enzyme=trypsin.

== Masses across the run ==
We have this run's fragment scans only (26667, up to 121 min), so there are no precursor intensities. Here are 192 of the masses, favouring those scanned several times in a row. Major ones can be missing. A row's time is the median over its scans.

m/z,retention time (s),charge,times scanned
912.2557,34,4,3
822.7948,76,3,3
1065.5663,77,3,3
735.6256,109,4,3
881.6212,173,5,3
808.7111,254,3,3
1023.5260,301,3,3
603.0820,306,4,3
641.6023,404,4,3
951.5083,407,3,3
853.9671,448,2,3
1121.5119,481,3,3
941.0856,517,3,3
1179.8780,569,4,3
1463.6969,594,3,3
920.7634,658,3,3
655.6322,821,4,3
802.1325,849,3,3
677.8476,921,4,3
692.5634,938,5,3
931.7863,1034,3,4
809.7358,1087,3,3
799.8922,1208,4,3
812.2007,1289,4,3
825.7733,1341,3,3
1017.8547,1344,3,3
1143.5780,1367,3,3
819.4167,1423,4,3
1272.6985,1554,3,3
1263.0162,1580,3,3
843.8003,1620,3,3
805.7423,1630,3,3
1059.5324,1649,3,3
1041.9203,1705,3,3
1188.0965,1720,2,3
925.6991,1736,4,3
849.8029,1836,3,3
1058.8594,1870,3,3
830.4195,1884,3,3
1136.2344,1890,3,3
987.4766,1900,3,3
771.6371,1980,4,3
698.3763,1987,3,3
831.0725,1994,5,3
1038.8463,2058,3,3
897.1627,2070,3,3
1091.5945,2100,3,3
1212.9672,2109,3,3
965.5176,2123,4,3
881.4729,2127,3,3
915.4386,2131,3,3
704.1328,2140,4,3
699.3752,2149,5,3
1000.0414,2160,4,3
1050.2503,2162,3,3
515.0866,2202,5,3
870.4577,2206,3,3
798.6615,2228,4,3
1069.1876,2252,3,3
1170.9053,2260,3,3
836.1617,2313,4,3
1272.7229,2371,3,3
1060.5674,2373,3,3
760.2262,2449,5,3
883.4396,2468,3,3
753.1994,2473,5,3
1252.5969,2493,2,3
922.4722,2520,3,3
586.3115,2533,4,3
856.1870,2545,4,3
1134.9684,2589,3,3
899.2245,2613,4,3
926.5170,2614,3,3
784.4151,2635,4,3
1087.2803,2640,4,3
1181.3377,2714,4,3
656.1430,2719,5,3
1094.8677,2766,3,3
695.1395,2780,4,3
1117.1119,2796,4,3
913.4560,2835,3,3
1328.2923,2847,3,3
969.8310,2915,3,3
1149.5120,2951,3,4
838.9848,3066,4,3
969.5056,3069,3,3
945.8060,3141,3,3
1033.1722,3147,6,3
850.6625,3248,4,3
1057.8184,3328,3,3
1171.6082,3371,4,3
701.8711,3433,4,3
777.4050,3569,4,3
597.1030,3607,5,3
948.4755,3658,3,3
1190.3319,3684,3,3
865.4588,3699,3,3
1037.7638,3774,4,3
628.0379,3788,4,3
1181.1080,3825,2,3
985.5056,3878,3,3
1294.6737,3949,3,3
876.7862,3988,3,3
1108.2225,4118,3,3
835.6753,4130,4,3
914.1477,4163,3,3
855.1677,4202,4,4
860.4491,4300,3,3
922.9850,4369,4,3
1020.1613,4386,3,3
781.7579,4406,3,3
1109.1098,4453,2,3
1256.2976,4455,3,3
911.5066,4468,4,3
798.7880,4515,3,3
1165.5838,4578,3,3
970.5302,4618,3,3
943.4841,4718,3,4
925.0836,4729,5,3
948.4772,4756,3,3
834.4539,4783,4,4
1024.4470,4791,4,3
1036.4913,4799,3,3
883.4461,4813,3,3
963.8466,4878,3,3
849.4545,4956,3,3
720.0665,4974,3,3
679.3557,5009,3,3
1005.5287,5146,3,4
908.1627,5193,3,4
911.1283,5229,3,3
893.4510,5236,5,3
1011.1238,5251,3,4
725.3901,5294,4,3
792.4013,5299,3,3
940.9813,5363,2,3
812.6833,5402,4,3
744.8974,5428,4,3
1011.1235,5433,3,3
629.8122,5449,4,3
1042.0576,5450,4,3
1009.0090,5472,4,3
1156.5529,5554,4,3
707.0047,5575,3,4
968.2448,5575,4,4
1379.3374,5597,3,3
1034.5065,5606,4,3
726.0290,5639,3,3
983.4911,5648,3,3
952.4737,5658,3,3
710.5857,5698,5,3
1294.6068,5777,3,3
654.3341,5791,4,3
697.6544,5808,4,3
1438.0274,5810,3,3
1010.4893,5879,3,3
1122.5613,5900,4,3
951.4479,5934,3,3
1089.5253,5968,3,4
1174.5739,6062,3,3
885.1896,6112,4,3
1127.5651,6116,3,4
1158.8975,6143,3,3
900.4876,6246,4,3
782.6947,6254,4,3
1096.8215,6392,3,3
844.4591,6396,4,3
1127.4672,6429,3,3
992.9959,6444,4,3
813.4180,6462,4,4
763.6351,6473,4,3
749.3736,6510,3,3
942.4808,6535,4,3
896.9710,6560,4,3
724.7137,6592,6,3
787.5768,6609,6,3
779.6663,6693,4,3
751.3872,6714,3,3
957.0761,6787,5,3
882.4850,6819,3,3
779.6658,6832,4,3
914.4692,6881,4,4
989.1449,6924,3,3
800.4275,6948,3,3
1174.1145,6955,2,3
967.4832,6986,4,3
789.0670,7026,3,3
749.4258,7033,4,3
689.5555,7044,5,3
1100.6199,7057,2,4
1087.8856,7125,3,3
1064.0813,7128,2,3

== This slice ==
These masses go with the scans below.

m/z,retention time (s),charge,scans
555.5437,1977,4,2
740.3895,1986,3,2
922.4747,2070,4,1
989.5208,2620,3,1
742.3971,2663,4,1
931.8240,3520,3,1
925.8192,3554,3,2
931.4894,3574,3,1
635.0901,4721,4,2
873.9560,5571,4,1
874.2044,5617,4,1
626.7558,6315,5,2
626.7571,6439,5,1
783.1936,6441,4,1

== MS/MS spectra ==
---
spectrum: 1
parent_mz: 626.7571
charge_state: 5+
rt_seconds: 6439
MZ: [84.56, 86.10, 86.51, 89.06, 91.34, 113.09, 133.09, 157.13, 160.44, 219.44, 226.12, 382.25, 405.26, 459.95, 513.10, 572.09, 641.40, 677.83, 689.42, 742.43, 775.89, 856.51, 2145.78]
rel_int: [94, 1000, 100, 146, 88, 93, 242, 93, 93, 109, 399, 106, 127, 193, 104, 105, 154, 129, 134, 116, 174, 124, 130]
Peak identities:
- 405.26: y2
- 742.43: y5
- 689.42: y12 2+
- 459.95: y12 3+
- 677.83: b11 2+
- 775.89: b13-H2O 2+
- 226.12: int. PGA
- 86.10: L/I immonium
Top hit: [+144.1021]-LEHIEATETEGITALPGAIALLSHLNK[+144.1021]
Assignment confidence: 0.60
Alternatives: none of these (prob. 0.40)

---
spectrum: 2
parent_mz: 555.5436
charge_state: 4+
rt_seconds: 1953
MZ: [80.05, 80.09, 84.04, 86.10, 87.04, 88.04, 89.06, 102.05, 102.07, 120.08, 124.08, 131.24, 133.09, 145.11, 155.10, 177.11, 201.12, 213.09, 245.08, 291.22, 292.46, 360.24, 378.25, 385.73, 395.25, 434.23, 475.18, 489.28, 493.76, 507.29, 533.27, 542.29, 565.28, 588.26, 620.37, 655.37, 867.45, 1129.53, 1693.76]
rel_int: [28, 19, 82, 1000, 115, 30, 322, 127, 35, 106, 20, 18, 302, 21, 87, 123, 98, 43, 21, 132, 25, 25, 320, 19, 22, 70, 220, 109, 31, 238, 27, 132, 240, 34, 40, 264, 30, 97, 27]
Peak identities:
- 291.22: y1
- 378.25: y2
- 507.29: y3
- 620.37: y4
- 395.25: b2
- 542.29: b3
- 655.37: b4
- 867.45: b6
- 434.23: b6 2+
- 1129.53: b8
- 565.28: b8 2+
- 360.24: y2-H2O
- 489.28: y3-H2O
- 213.09: int. PD
- 245.08: int. ED
- 475.18: int. PDFD
- 588.26: int. PDFDL
- 84.04: E-H2O immonium
- 86.10: L/I immonium
- 88.04: D immonium
- 102.05: E immonium
- 120.08: F immonium
Top hit: [+144.1021]-HLM[+15.9949]LPDFDLLEDIESK[+144.1021]
Assignment confidence: 0.98
Alternatives: n/a

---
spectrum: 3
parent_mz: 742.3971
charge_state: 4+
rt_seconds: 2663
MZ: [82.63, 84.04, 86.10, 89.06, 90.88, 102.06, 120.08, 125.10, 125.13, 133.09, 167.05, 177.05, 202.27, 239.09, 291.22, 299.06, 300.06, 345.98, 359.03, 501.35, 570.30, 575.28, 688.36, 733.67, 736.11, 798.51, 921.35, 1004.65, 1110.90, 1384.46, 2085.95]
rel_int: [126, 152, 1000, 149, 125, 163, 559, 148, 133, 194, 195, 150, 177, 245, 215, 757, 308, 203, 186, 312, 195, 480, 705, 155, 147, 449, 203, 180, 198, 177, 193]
Peak identities:
- 291.22: y1
- 501.35: y3
- 798.51: y6
- 575.28: b4
- 688.36: b5
- 84.04: E-H2O immonium
- 86.10: L/I immonium
- 102.06: E immonium
- 120.08: F immonium
Top hit: [+144.1021]-SDVEIPATVTAFSFEDDTVPLSPLK[+144.1021]
Assignment confidence: 0.60
Alternatives: none of these (prob. 0.40)

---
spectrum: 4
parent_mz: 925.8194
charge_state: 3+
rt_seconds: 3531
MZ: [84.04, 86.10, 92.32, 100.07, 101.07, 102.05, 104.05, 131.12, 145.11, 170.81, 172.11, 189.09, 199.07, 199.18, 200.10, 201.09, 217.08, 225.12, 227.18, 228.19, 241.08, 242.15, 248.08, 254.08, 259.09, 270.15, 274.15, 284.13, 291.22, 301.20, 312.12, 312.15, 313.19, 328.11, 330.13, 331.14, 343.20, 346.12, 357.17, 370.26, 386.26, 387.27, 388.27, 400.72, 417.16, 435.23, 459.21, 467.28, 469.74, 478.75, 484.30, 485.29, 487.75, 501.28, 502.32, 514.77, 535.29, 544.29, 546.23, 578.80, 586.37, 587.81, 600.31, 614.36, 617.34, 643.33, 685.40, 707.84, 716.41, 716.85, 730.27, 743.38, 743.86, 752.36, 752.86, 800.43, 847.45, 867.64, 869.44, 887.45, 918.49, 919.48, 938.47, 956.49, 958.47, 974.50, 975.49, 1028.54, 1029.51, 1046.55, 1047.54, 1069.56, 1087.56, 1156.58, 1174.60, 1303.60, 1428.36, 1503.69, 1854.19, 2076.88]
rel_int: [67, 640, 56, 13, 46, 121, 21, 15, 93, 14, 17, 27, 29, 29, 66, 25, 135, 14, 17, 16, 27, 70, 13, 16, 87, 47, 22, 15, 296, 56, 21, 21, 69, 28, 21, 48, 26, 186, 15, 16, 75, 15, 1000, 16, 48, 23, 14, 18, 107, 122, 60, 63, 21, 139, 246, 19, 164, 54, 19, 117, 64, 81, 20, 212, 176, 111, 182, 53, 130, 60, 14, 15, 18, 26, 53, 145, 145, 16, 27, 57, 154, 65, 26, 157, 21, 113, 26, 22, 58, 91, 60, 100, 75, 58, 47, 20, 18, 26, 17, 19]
Peak identities:
- 291.22: y1
- 388.27: y2
- 502.32: y3
- 617.34: y4
- 716.41: y5
- 847.45: y6
- 918.49: y7
- 1046.55: y8
- 274.15: b1
- 501.28: b3
- 614.36: b4
- 685.40: b5
- 800.43: b6
- 887.45: b7
- 974.50: b8
- 1087.56: b9
- 1174.60: b10
- 370.26: y2-H2O
- 484.30: y3-H2O
- 485.29: y3-NH3
- 600.31: y4-NH3
- 1028.54: y8-H2O
- 1029.51: y8-NH3
- 514.77: y8-H2O 2+
- 869.44: b7-H2O
- 956.49: b8-H2O
- 1069.56: b9-H2O
- 1156.58: b10-H2O
- 586.37: a4
- 172.11: int. QA-CO
- 189.09: int. SE-CO
- 199.07: int. SE-H2O
- 199.18: int. LI-CO
- 200.10: int. QA
- 201.09: int. EA
- 217.08: int. SE
- 227.18: int. LI
- 242.15: int. IQ
- 313.19: int. IQA
- 328.11: int. SEE-H2O
- 331.14: int. QAM
- 346.12: int. SEE
- 417.16: int. SEEA
- 84.04: E-H2O immonium
- 86.10: L/I immonium
- 101.07: Q immonium
- 102.05: E immonium
- 104.05: M immonium
Top hit: [+144.1021]-ELNLADSSLSEEALIQAMVDNPK[+144.1021]
Assignment confidence: 0.99
Alternatives: n/a

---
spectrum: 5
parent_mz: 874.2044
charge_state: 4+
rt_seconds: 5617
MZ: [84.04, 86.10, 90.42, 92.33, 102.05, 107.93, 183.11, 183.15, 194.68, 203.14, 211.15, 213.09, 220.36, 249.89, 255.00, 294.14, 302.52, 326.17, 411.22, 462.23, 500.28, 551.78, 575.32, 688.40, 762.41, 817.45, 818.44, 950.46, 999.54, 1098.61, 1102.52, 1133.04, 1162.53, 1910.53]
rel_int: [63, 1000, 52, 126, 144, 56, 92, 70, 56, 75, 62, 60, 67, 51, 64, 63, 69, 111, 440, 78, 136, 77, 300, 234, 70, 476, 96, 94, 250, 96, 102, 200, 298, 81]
Peak identities:
- 999.54: y15 2+
- 462.23: b3
- 575.32: b4
- 688.40: b5
- 817.45: b6
- 183.15: int. LP-CO
- 211.15: int. LP
- 84.04: E-H2O immonium
- 86.10: L/I immonium
- 102.05: E immonium
Top hit: [+144.1021]-TDTLIEYASLEDFQNSRQTTTYK[+144.1021]LPNR with an M+1 precursor
Assignment confidence: 0.60
Alternatives: none of these (prob. 0.40)

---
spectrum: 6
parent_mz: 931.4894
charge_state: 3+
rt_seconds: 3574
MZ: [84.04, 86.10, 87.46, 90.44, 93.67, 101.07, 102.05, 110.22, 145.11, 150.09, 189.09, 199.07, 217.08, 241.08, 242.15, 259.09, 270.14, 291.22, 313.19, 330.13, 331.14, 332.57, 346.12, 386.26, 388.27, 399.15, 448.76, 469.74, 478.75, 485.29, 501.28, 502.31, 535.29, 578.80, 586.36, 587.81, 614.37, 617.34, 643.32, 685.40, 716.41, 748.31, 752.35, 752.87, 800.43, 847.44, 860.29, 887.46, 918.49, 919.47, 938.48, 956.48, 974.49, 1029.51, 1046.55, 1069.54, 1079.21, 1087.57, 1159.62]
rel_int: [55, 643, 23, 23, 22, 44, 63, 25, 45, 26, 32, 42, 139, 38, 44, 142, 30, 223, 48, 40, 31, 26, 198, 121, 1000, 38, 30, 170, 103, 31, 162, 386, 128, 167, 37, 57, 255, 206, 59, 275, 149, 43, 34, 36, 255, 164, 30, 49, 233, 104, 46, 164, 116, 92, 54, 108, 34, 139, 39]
Peak identities:
- 291.22: y1
- 388.27: y2
- 502.31: y3
- 617.34: y4
- 716.41: y5
- 501.28: b3
- 614.37: b4
- 685.40: b5
- 800.43: b6
- 887.46: b7
- 974.49: b8
- 1087.57: b9
- 485.29: y3-NH3
- 956.48: b8-H2O
- 189.09: int. SE-CO
- 199.07: int. SE-H2O
- 217.08: int. SE
- 241.08: int. EE-H2O
- 242.15: int. IQ
- 259.09: int. EE
- 313.19: int. IQA
- 330.13: int. EEA
- 84.04: E-H2O immonium
- 86.10: L/I immonium
- 101.07: Q immonium
- 102.05: E immonium
Top hit: [+144.1021]-ELNLADSSLSEEALIQAM[+15.9949]VDNPK[+144.1021] with an M+1 precursor
Assignment confidence: 0.98
Alternatives: n/a

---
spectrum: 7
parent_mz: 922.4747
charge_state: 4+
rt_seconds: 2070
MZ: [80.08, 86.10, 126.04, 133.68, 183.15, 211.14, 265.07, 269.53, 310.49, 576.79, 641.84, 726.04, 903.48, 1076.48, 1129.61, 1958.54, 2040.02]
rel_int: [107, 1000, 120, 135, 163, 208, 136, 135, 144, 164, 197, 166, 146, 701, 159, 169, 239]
Peak identities:
- 1076.48: y9
- 183.15: int. PI-CO
- 211.14: int. PI
- 86.10: L/I immonium
Top hit: [+144.1021]-QPVDIATDLNAPILGLYGGQDNSIPQESVETMR with an M+1 precursor
Assignment confidence: 0.55
Alternatives: [+144.1021]-HVTRHEHEAWPEDLISLTK[+144.1021]QLHC[+57.0215]YNER (prob. 0.15); none of these (prob. 0.30)
More than one peptide fits the precursor and some of the fragments.

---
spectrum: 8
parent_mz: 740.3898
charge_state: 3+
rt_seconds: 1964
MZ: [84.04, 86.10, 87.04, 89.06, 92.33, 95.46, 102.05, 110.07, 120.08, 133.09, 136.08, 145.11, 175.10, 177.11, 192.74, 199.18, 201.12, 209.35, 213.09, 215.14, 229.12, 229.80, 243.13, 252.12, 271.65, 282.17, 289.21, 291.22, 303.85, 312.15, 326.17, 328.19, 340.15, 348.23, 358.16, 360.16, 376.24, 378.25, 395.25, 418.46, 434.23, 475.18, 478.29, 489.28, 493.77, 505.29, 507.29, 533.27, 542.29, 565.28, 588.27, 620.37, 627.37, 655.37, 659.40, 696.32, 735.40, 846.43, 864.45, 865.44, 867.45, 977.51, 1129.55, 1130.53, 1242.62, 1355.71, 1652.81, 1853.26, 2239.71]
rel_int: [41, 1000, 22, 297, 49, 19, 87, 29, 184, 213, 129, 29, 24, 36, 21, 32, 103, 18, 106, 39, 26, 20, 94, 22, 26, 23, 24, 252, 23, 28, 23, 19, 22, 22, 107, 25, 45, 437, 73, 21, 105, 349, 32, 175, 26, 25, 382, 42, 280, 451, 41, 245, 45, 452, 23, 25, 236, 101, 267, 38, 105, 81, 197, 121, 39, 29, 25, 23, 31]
The same neutral mass as scan 2, at another charge and at about the same time. The peaks in common include scan 2's b6, b6 2+, b8, b8 2+, y1, y2, y3 and y4.
Peak identities:
- 291.22: y1
- 378.25: y2
- 507.29: y3
- 620.37: y4
- 735.40: y5
- 864.45: y6
- 977.51: y7
- 282.17: b1
- 395.25: b2
- 542.29: b3
- 271.65: b3 2+
- 655.37: b4
- 328.19: b4 2+
- 867.45: b6
- 434.23: b6 2+
- 1129.55: b8
- 565.28: b8 2+
- 1242.62: b9
- 1355.71: b10
- 489.28: y3-H2O
- 846.43: y6-H2O
- 478.29: b3-CH4SO
- 627.37: a4
- 201.12: int. DL-CO
- 213.09: int. PD
- 215.14: int. LE-CO
- 229.12: int. DL
- 243.13: int. LE
- 326.17: int. LPD
- 340.15: int. LED-H2O
- 358.16: int. LED
- 360.16: int. PDF
- 475.18: int. PDFD
- 588.27: int. PDFDL
- 84.04: E-H2O immonium
- 86.10: L/I immonium
- 102.05: E immonium
- 110.07: H immonium
- 120.08: F immonium
Top hit: [+144.1021]-HLM[+15.9949]LPDFDLLEDIESK[+144.1021]
Assignment confidence: 0.99
Alternatives: n/a

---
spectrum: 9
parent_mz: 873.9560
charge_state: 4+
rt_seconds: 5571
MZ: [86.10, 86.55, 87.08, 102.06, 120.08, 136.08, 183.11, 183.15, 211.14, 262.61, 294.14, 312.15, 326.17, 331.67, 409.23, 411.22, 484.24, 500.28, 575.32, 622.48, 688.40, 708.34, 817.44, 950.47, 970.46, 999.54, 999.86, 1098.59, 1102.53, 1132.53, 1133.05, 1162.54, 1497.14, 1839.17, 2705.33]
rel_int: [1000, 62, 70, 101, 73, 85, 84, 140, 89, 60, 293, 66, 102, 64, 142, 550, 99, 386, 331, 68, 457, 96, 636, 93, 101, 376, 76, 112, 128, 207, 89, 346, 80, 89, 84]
Peak identities:
- 999.54: y15 2+
- 575.32: b4
- 688.40: b5
- 817.44: b6
- 183.15: int. LP-CO
- 211.14: int. LP
- 86.10: L/I immonium
- 102.06: E immonium
- 120.08: F immonium
- 136.08: Y immonium
Top hit: [+144.1021]-TDTLIEYASLEDFQNSRQTTTYK[+144.1021]LPNR
Assignment confidence: 0.60
Alternatives: none of these (prob. 0.40)

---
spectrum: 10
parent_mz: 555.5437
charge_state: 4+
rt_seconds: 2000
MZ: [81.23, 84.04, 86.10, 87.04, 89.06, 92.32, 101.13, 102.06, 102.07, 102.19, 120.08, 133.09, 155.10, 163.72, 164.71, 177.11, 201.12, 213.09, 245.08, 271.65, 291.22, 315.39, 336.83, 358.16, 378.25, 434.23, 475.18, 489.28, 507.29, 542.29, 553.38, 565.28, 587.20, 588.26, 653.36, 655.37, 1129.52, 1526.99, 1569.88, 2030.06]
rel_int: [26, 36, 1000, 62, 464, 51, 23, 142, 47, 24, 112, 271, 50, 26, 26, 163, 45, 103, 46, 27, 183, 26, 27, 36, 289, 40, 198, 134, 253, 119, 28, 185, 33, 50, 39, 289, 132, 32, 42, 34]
The same precursor as scan 2. Shared peaks include scan 2's b3, b4, b6 2+, b8 2+, y1, y2 and y3.
Peak identities:
- 291.22: y1
- 378.25: y2
- 507.29: y3
- 542.29: b3
- 271.65: b3 2+
- 655.37: b4
- 434.23: b6 2+
- 565.28: b8 2+
- 489.28: y3-H2O
- 213.09: int. PD
- 245.08: int. ED
- 358.16: int. LED
- 475.18: int. PDFD
- 588.26: int. PDFDL
- 84.04: E-H2O immonium
- 86.10: L/I immonium
- 102.06: E immonium
- 120.08: F immonium
Top hit: [+144.1021]-HLM[+15.9949]LPDFDLLEDIESK[+144.1021]
Assignment confidence: 0.85
Alternatives: none of these (prob. 0.15)

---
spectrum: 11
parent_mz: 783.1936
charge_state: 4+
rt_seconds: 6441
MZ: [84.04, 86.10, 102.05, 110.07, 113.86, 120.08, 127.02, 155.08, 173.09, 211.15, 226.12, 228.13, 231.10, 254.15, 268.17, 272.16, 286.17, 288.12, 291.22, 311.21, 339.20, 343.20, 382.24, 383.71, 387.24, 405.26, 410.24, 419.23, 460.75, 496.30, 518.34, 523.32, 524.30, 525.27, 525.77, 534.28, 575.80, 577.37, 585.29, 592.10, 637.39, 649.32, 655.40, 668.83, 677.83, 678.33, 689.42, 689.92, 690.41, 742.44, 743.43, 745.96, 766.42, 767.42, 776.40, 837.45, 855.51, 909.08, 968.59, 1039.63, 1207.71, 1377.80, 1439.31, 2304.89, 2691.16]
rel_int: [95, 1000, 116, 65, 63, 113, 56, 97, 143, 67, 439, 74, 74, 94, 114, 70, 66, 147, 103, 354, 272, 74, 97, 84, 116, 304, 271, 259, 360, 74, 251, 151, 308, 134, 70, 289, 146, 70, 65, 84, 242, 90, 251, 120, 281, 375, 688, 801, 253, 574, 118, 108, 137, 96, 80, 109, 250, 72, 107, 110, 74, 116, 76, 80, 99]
Peak identities:
- 291.22: y1
- 405.26: y2
- 518.34: y3
- 655.40: y4
- 742.44: y5
- 855.51: y6
- 968.59: y7
- 1039.63: y8
- 689.42: y12 2+
- 745.96: y13 2+
- 387.24: b2
- 524.30: b3
- 637.39: b4
- 766.42: b5
- 383.71: b5 2+
- 837.45: b6
- 419.23: b6 2+
- 534.28: b8 2+
- 649.32: b10 2+
- 677.83: b11 2+
- 460.75: b7-H2O 2+
- 525.27: b8-H2O 2+
- 575.80: b9-H2O 2+
- 668.83: b11-H2O 2+
- 496.30: a3
- 155.08: int. PG
- 173.09: int. AT
- 226.12: int. PGA
- 228.13: int. LN
- 231.10: int. TE
- 254.15: int. GIT-H2O
- 268.17: int. LPG
- 272.16: int. GIT
- 286.17: int. ITA
- 288.12: int. TEG
- 339.20: int. ALPG
- 343.20: int. GITA
- 410.24: int. PGAIA
- 523.32: int. PGAIAL
- 84.04: E-H2O immonium
- 86.10: L/I immonium
- 102.05: E immonium
- 110.07: H immonium
- 678.33: b11 2+ M+1
- 689.92: y12 2+ M+1
Top hit: [+144.1021]-LEHIEATETEGITALPGAIALLSHLNK[+144.1021]
Assignment confidence: 0.99
Alternatives: n/a

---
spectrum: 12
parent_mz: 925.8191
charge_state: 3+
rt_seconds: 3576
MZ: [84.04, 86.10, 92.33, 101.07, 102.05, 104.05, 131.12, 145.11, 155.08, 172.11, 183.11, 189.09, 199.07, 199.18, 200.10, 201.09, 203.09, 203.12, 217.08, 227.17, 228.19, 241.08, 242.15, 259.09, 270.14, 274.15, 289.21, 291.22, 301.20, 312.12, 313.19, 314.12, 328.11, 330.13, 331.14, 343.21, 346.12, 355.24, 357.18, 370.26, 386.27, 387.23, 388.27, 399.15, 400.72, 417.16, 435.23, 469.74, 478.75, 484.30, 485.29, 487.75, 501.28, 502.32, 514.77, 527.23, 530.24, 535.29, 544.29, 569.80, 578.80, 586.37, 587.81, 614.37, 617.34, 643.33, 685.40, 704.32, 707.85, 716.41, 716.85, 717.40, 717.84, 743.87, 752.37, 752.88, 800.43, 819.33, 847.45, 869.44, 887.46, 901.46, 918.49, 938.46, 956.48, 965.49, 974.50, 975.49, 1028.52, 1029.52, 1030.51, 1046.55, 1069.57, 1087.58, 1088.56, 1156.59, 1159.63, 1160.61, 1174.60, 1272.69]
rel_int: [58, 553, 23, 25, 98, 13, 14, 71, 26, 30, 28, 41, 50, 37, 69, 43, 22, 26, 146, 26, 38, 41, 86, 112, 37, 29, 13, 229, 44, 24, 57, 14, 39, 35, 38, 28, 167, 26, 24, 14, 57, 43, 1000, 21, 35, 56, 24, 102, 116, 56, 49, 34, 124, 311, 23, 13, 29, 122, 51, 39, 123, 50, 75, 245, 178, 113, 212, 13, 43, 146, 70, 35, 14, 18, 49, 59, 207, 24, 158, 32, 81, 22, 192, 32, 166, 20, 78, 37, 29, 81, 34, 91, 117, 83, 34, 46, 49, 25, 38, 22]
The same precursor as scan 4. Shared peaks include that scan's y1, y2, y3, y4, y5, y6, y7 and y8.
Peak identities:
- 291.22: y1
- 388.27: y2
- 502.32: y3
- 617.34: y4
- 716.41: y5
- 847.45: y6
- 918.49: y7
- 1046.55: y8
- 1159.63: y9
- 274.15: b1
- 387.23: b2
- 501.28: b3
- 614.37: b4
- 685.40: b5
- 800.43: b6
- 887.46: b7
- 974.50: b8
- 1087.58: b9
- 1174.60: b10
- 370.26: y2-H2O
- 484.30: y3-H2O
- 485.29: y3-NH3
- 901.46: y7-NH3
- 1028.52: y8-H2O
- 1029.52: y8-NH3
- 514.77: y8-H2O 2+
- 869.44: b7-H2O
- 956.48: b8-H2O
- 1069.57: b9-H2O
- 1156.59: b10-H2O
- 586.37: a4
- 172.11: int. QA-CO
- 189.09: int. SE-CO
- 199.07: int. SE-H2O
- 199.18: int. LI-CO
- 200.10: int. QA
- 201.09: int. EA
- 203.09: int. AM
- 217.08: int. SE
- 227.17: int. LI
- 241.08: int. EE-H2O
- 242.15: int. IQ
- 259.09: int. EE
- 312.12: int. EEA-H2O
- 313.19: int. IQA
- 328.11: int. SEE-H2O
- 330.13: int. EEA
- 331.14: int. QAM
- 346.12: int. SEE
- 355.24: int. LIQ
- 84.04: E-H2O immonium
- 86.10: L/I immonium
- 101.07: Q immonium
- 102.05: E immonium
- 104.05: M immonium
Top hit: [+144.1021]-ELNLADSSLSEEALIQAMVDNPK[+144.1021]
Assignment confidence: 0.99
Alternatives: n/a

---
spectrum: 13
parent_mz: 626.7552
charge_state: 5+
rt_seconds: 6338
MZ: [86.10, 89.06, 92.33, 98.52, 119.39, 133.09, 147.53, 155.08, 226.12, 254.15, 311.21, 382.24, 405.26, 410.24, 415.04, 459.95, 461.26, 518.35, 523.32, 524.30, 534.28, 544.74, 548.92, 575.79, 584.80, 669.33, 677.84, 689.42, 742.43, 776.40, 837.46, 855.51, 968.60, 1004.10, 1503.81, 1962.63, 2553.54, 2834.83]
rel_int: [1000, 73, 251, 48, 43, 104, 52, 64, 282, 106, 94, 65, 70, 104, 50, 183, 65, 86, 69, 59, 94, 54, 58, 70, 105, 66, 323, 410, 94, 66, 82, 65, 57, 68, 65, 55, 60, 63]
The same neutral mass as scan 11, in a different charge state, but 2 min earlier. Shared peaks include that scan's b8 2+, b11 2+, y2, y3, y5, y6, y7 and y12 2+.
Peak identities:
- 405.26: y2
- 518.35: y3
- 742.43: y5
- 855.51: y6
- 968.60: y7
- 689.42: y12 2+
- 459.95: y12 3+
- 524.30: b3
- 837.46: b6
- 534.28: b8 2+
- 584.80: b9 2+
- 677.84: b11 2+
- 575.79: b9-H2O 2+
- 155.08: int. PG
- 226.12: int. PGA
- 410.24: int. PGAIA
- 523.32: int. PGAIAL
- 86.10: L/I immonium
Top hit: [+144.1021]-LEHIEATETEGITALPGAIALLSHLNK[+144.1021]
Assignment confidence: 0.90
Alternatives: n/a

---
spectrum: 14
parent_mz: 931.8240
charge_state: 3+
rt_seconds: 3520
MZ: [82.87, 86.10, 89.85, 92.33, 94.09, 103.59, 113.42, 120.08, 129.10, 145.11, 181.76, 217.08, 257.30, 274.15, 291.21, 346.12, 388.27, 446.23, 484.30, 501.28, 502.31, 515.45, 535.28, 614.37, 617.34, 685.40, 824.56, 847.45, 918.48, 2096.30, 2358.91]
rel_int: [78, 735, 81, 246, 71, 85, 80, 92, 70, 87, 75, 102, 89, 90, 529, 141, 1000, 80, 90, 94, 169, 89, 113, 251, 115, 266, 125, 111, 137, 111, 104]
Peak identities:
- 291.21: y1
- 388.27: y2
- 502.31: y3
- 617.34: y4
- 274.15: b1
- 501.28: b3
- 614.37: b4
- 685.40: b5
- 484.30: y3-H2O
- 217.08: int. SE
- 346.12: int. SEE
- 86.10: L/I immonium
Top hit: [+144.1021]-ELNLADSSLSEEALIQAM[+15.9949]VDNPK[+144.1021] with an M+2 precursor
Assignment confidence: 0.90
Alternatives: n/a

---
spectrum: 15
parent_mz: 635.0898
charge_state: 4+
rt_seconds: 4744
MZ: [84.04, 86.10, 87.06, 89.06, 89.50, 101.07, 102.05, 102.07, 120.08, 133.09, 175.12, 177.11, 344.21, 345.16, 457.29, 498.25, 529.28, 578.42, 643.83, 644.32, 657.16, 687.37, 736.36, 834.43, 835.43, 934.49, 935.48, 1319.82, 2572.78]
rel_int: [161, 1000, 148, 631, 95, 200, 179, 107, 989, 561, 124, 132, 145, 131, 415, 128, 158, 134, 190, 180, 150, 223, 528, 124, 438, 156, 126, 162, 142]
Peak identities:
- 175.12: y1
- 498.25: y3
- 736.36: y5
- 835.43: y6
- 934.49: y7
- 344.21: b2
- 457.29: b3
- 687.37: b5
- 834.43: b6
- 643.83: y10-H2O 2+
- 644.32: y10-NH3 2+
- 84.04: E-H2O immonium
- 86.10: L/I immonium
- 87.06: N immonium
- 101.07: Q immonium
- 102.05: E immonium
- 120.08: F immonium
Top hit: [+144.1021]-QALTEFNTAIQEIVVTHWHR
Assignment confidence: 0.90
Alternatives: n/a

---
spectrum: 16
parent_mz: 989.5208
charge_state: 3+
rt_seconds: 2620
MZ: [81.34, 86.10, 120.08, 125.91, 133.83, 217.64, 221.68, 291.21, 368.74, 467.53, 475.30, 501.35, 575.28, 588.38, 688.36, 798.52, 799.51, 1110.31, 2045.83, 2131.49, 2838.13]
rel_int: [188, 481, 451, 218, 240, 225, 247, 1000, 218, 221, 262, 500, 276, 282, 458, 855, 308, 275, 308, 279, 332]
Peak identities:
- 291.21: y1
- 501.35: y3
- 588.38: y4
- 798.52: y6
- 575.28: b4
- 688.36: b5
- 86.10: L/I immonium
- 120.08: F immonium
Top hit: [+144.1021]-SDVEIPATVTAFSFEDDTVPLSPLK[+144.1021]
Assignment confidence: 0.90
Alternatives: n/a

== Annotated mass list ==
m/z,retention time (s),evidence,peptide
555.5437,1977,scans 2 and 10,[+144.1021]-HLM[+15.9949]LPDFDLLEDIESK[+144.1021]
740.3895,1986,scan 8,[+144.1021]-HLM[+15.9949]LPDFDLLEDIESK[+144.1021]
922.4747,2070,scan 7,[+144.1021]-QPVDIATDLNAPILGLYGGQDNSIPQESVETMR with an M+1 precursor (uncertain)
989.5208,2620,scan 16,[+144.1021]-SDVEIPATVTAFSFEDDTVPLSPLK[+144.1021]
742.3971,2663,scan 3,[+144.1021]-SDVEIPATVTAFSFEDDTVPLSPLK[+144.1021] (uncertain)
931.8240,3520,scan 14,[+144.1021]-ELNLADSSLSEEALIQAM[+15.9949]VDNPK[+144.1021] with an M+2 precursor
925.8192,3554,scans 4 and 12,[+144.1021]-ELNLADSSLSEEALIQAMVDNPK[+144.1021]
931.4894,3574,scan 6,[+144.1021]-ELNLADSSLSEEALIQAM[+15.9949]VDNPK[+144.1021] with an M+1 precursor
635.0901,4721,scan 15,[+144.1021]-QALTEFNTAIQEIVVTHWHR
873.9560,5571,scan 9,[+144.1021]-TDTLIEYASLEDFQNSRQTTTYK[+144.1021]LPNR (uncertain)
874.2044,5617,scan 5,[+144.1021]-TDTLIEYASLEDFQNSRQTTTYK[+144.1021]LPNR with an M+1 precursor (uncertain)
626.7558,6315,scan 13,[+144.1021]-LEHIEATETEGITALPGAIALLSHLNK[+144.1021]
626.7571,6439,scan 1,[+144.1021]-LEHIEATETEGITALPGAIALLSHLNK[+144.1021] (uncertain)
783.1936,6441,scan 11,[+144.1021]-LEHIEATETEGITALPGAIALLSHLNK[+144.1021]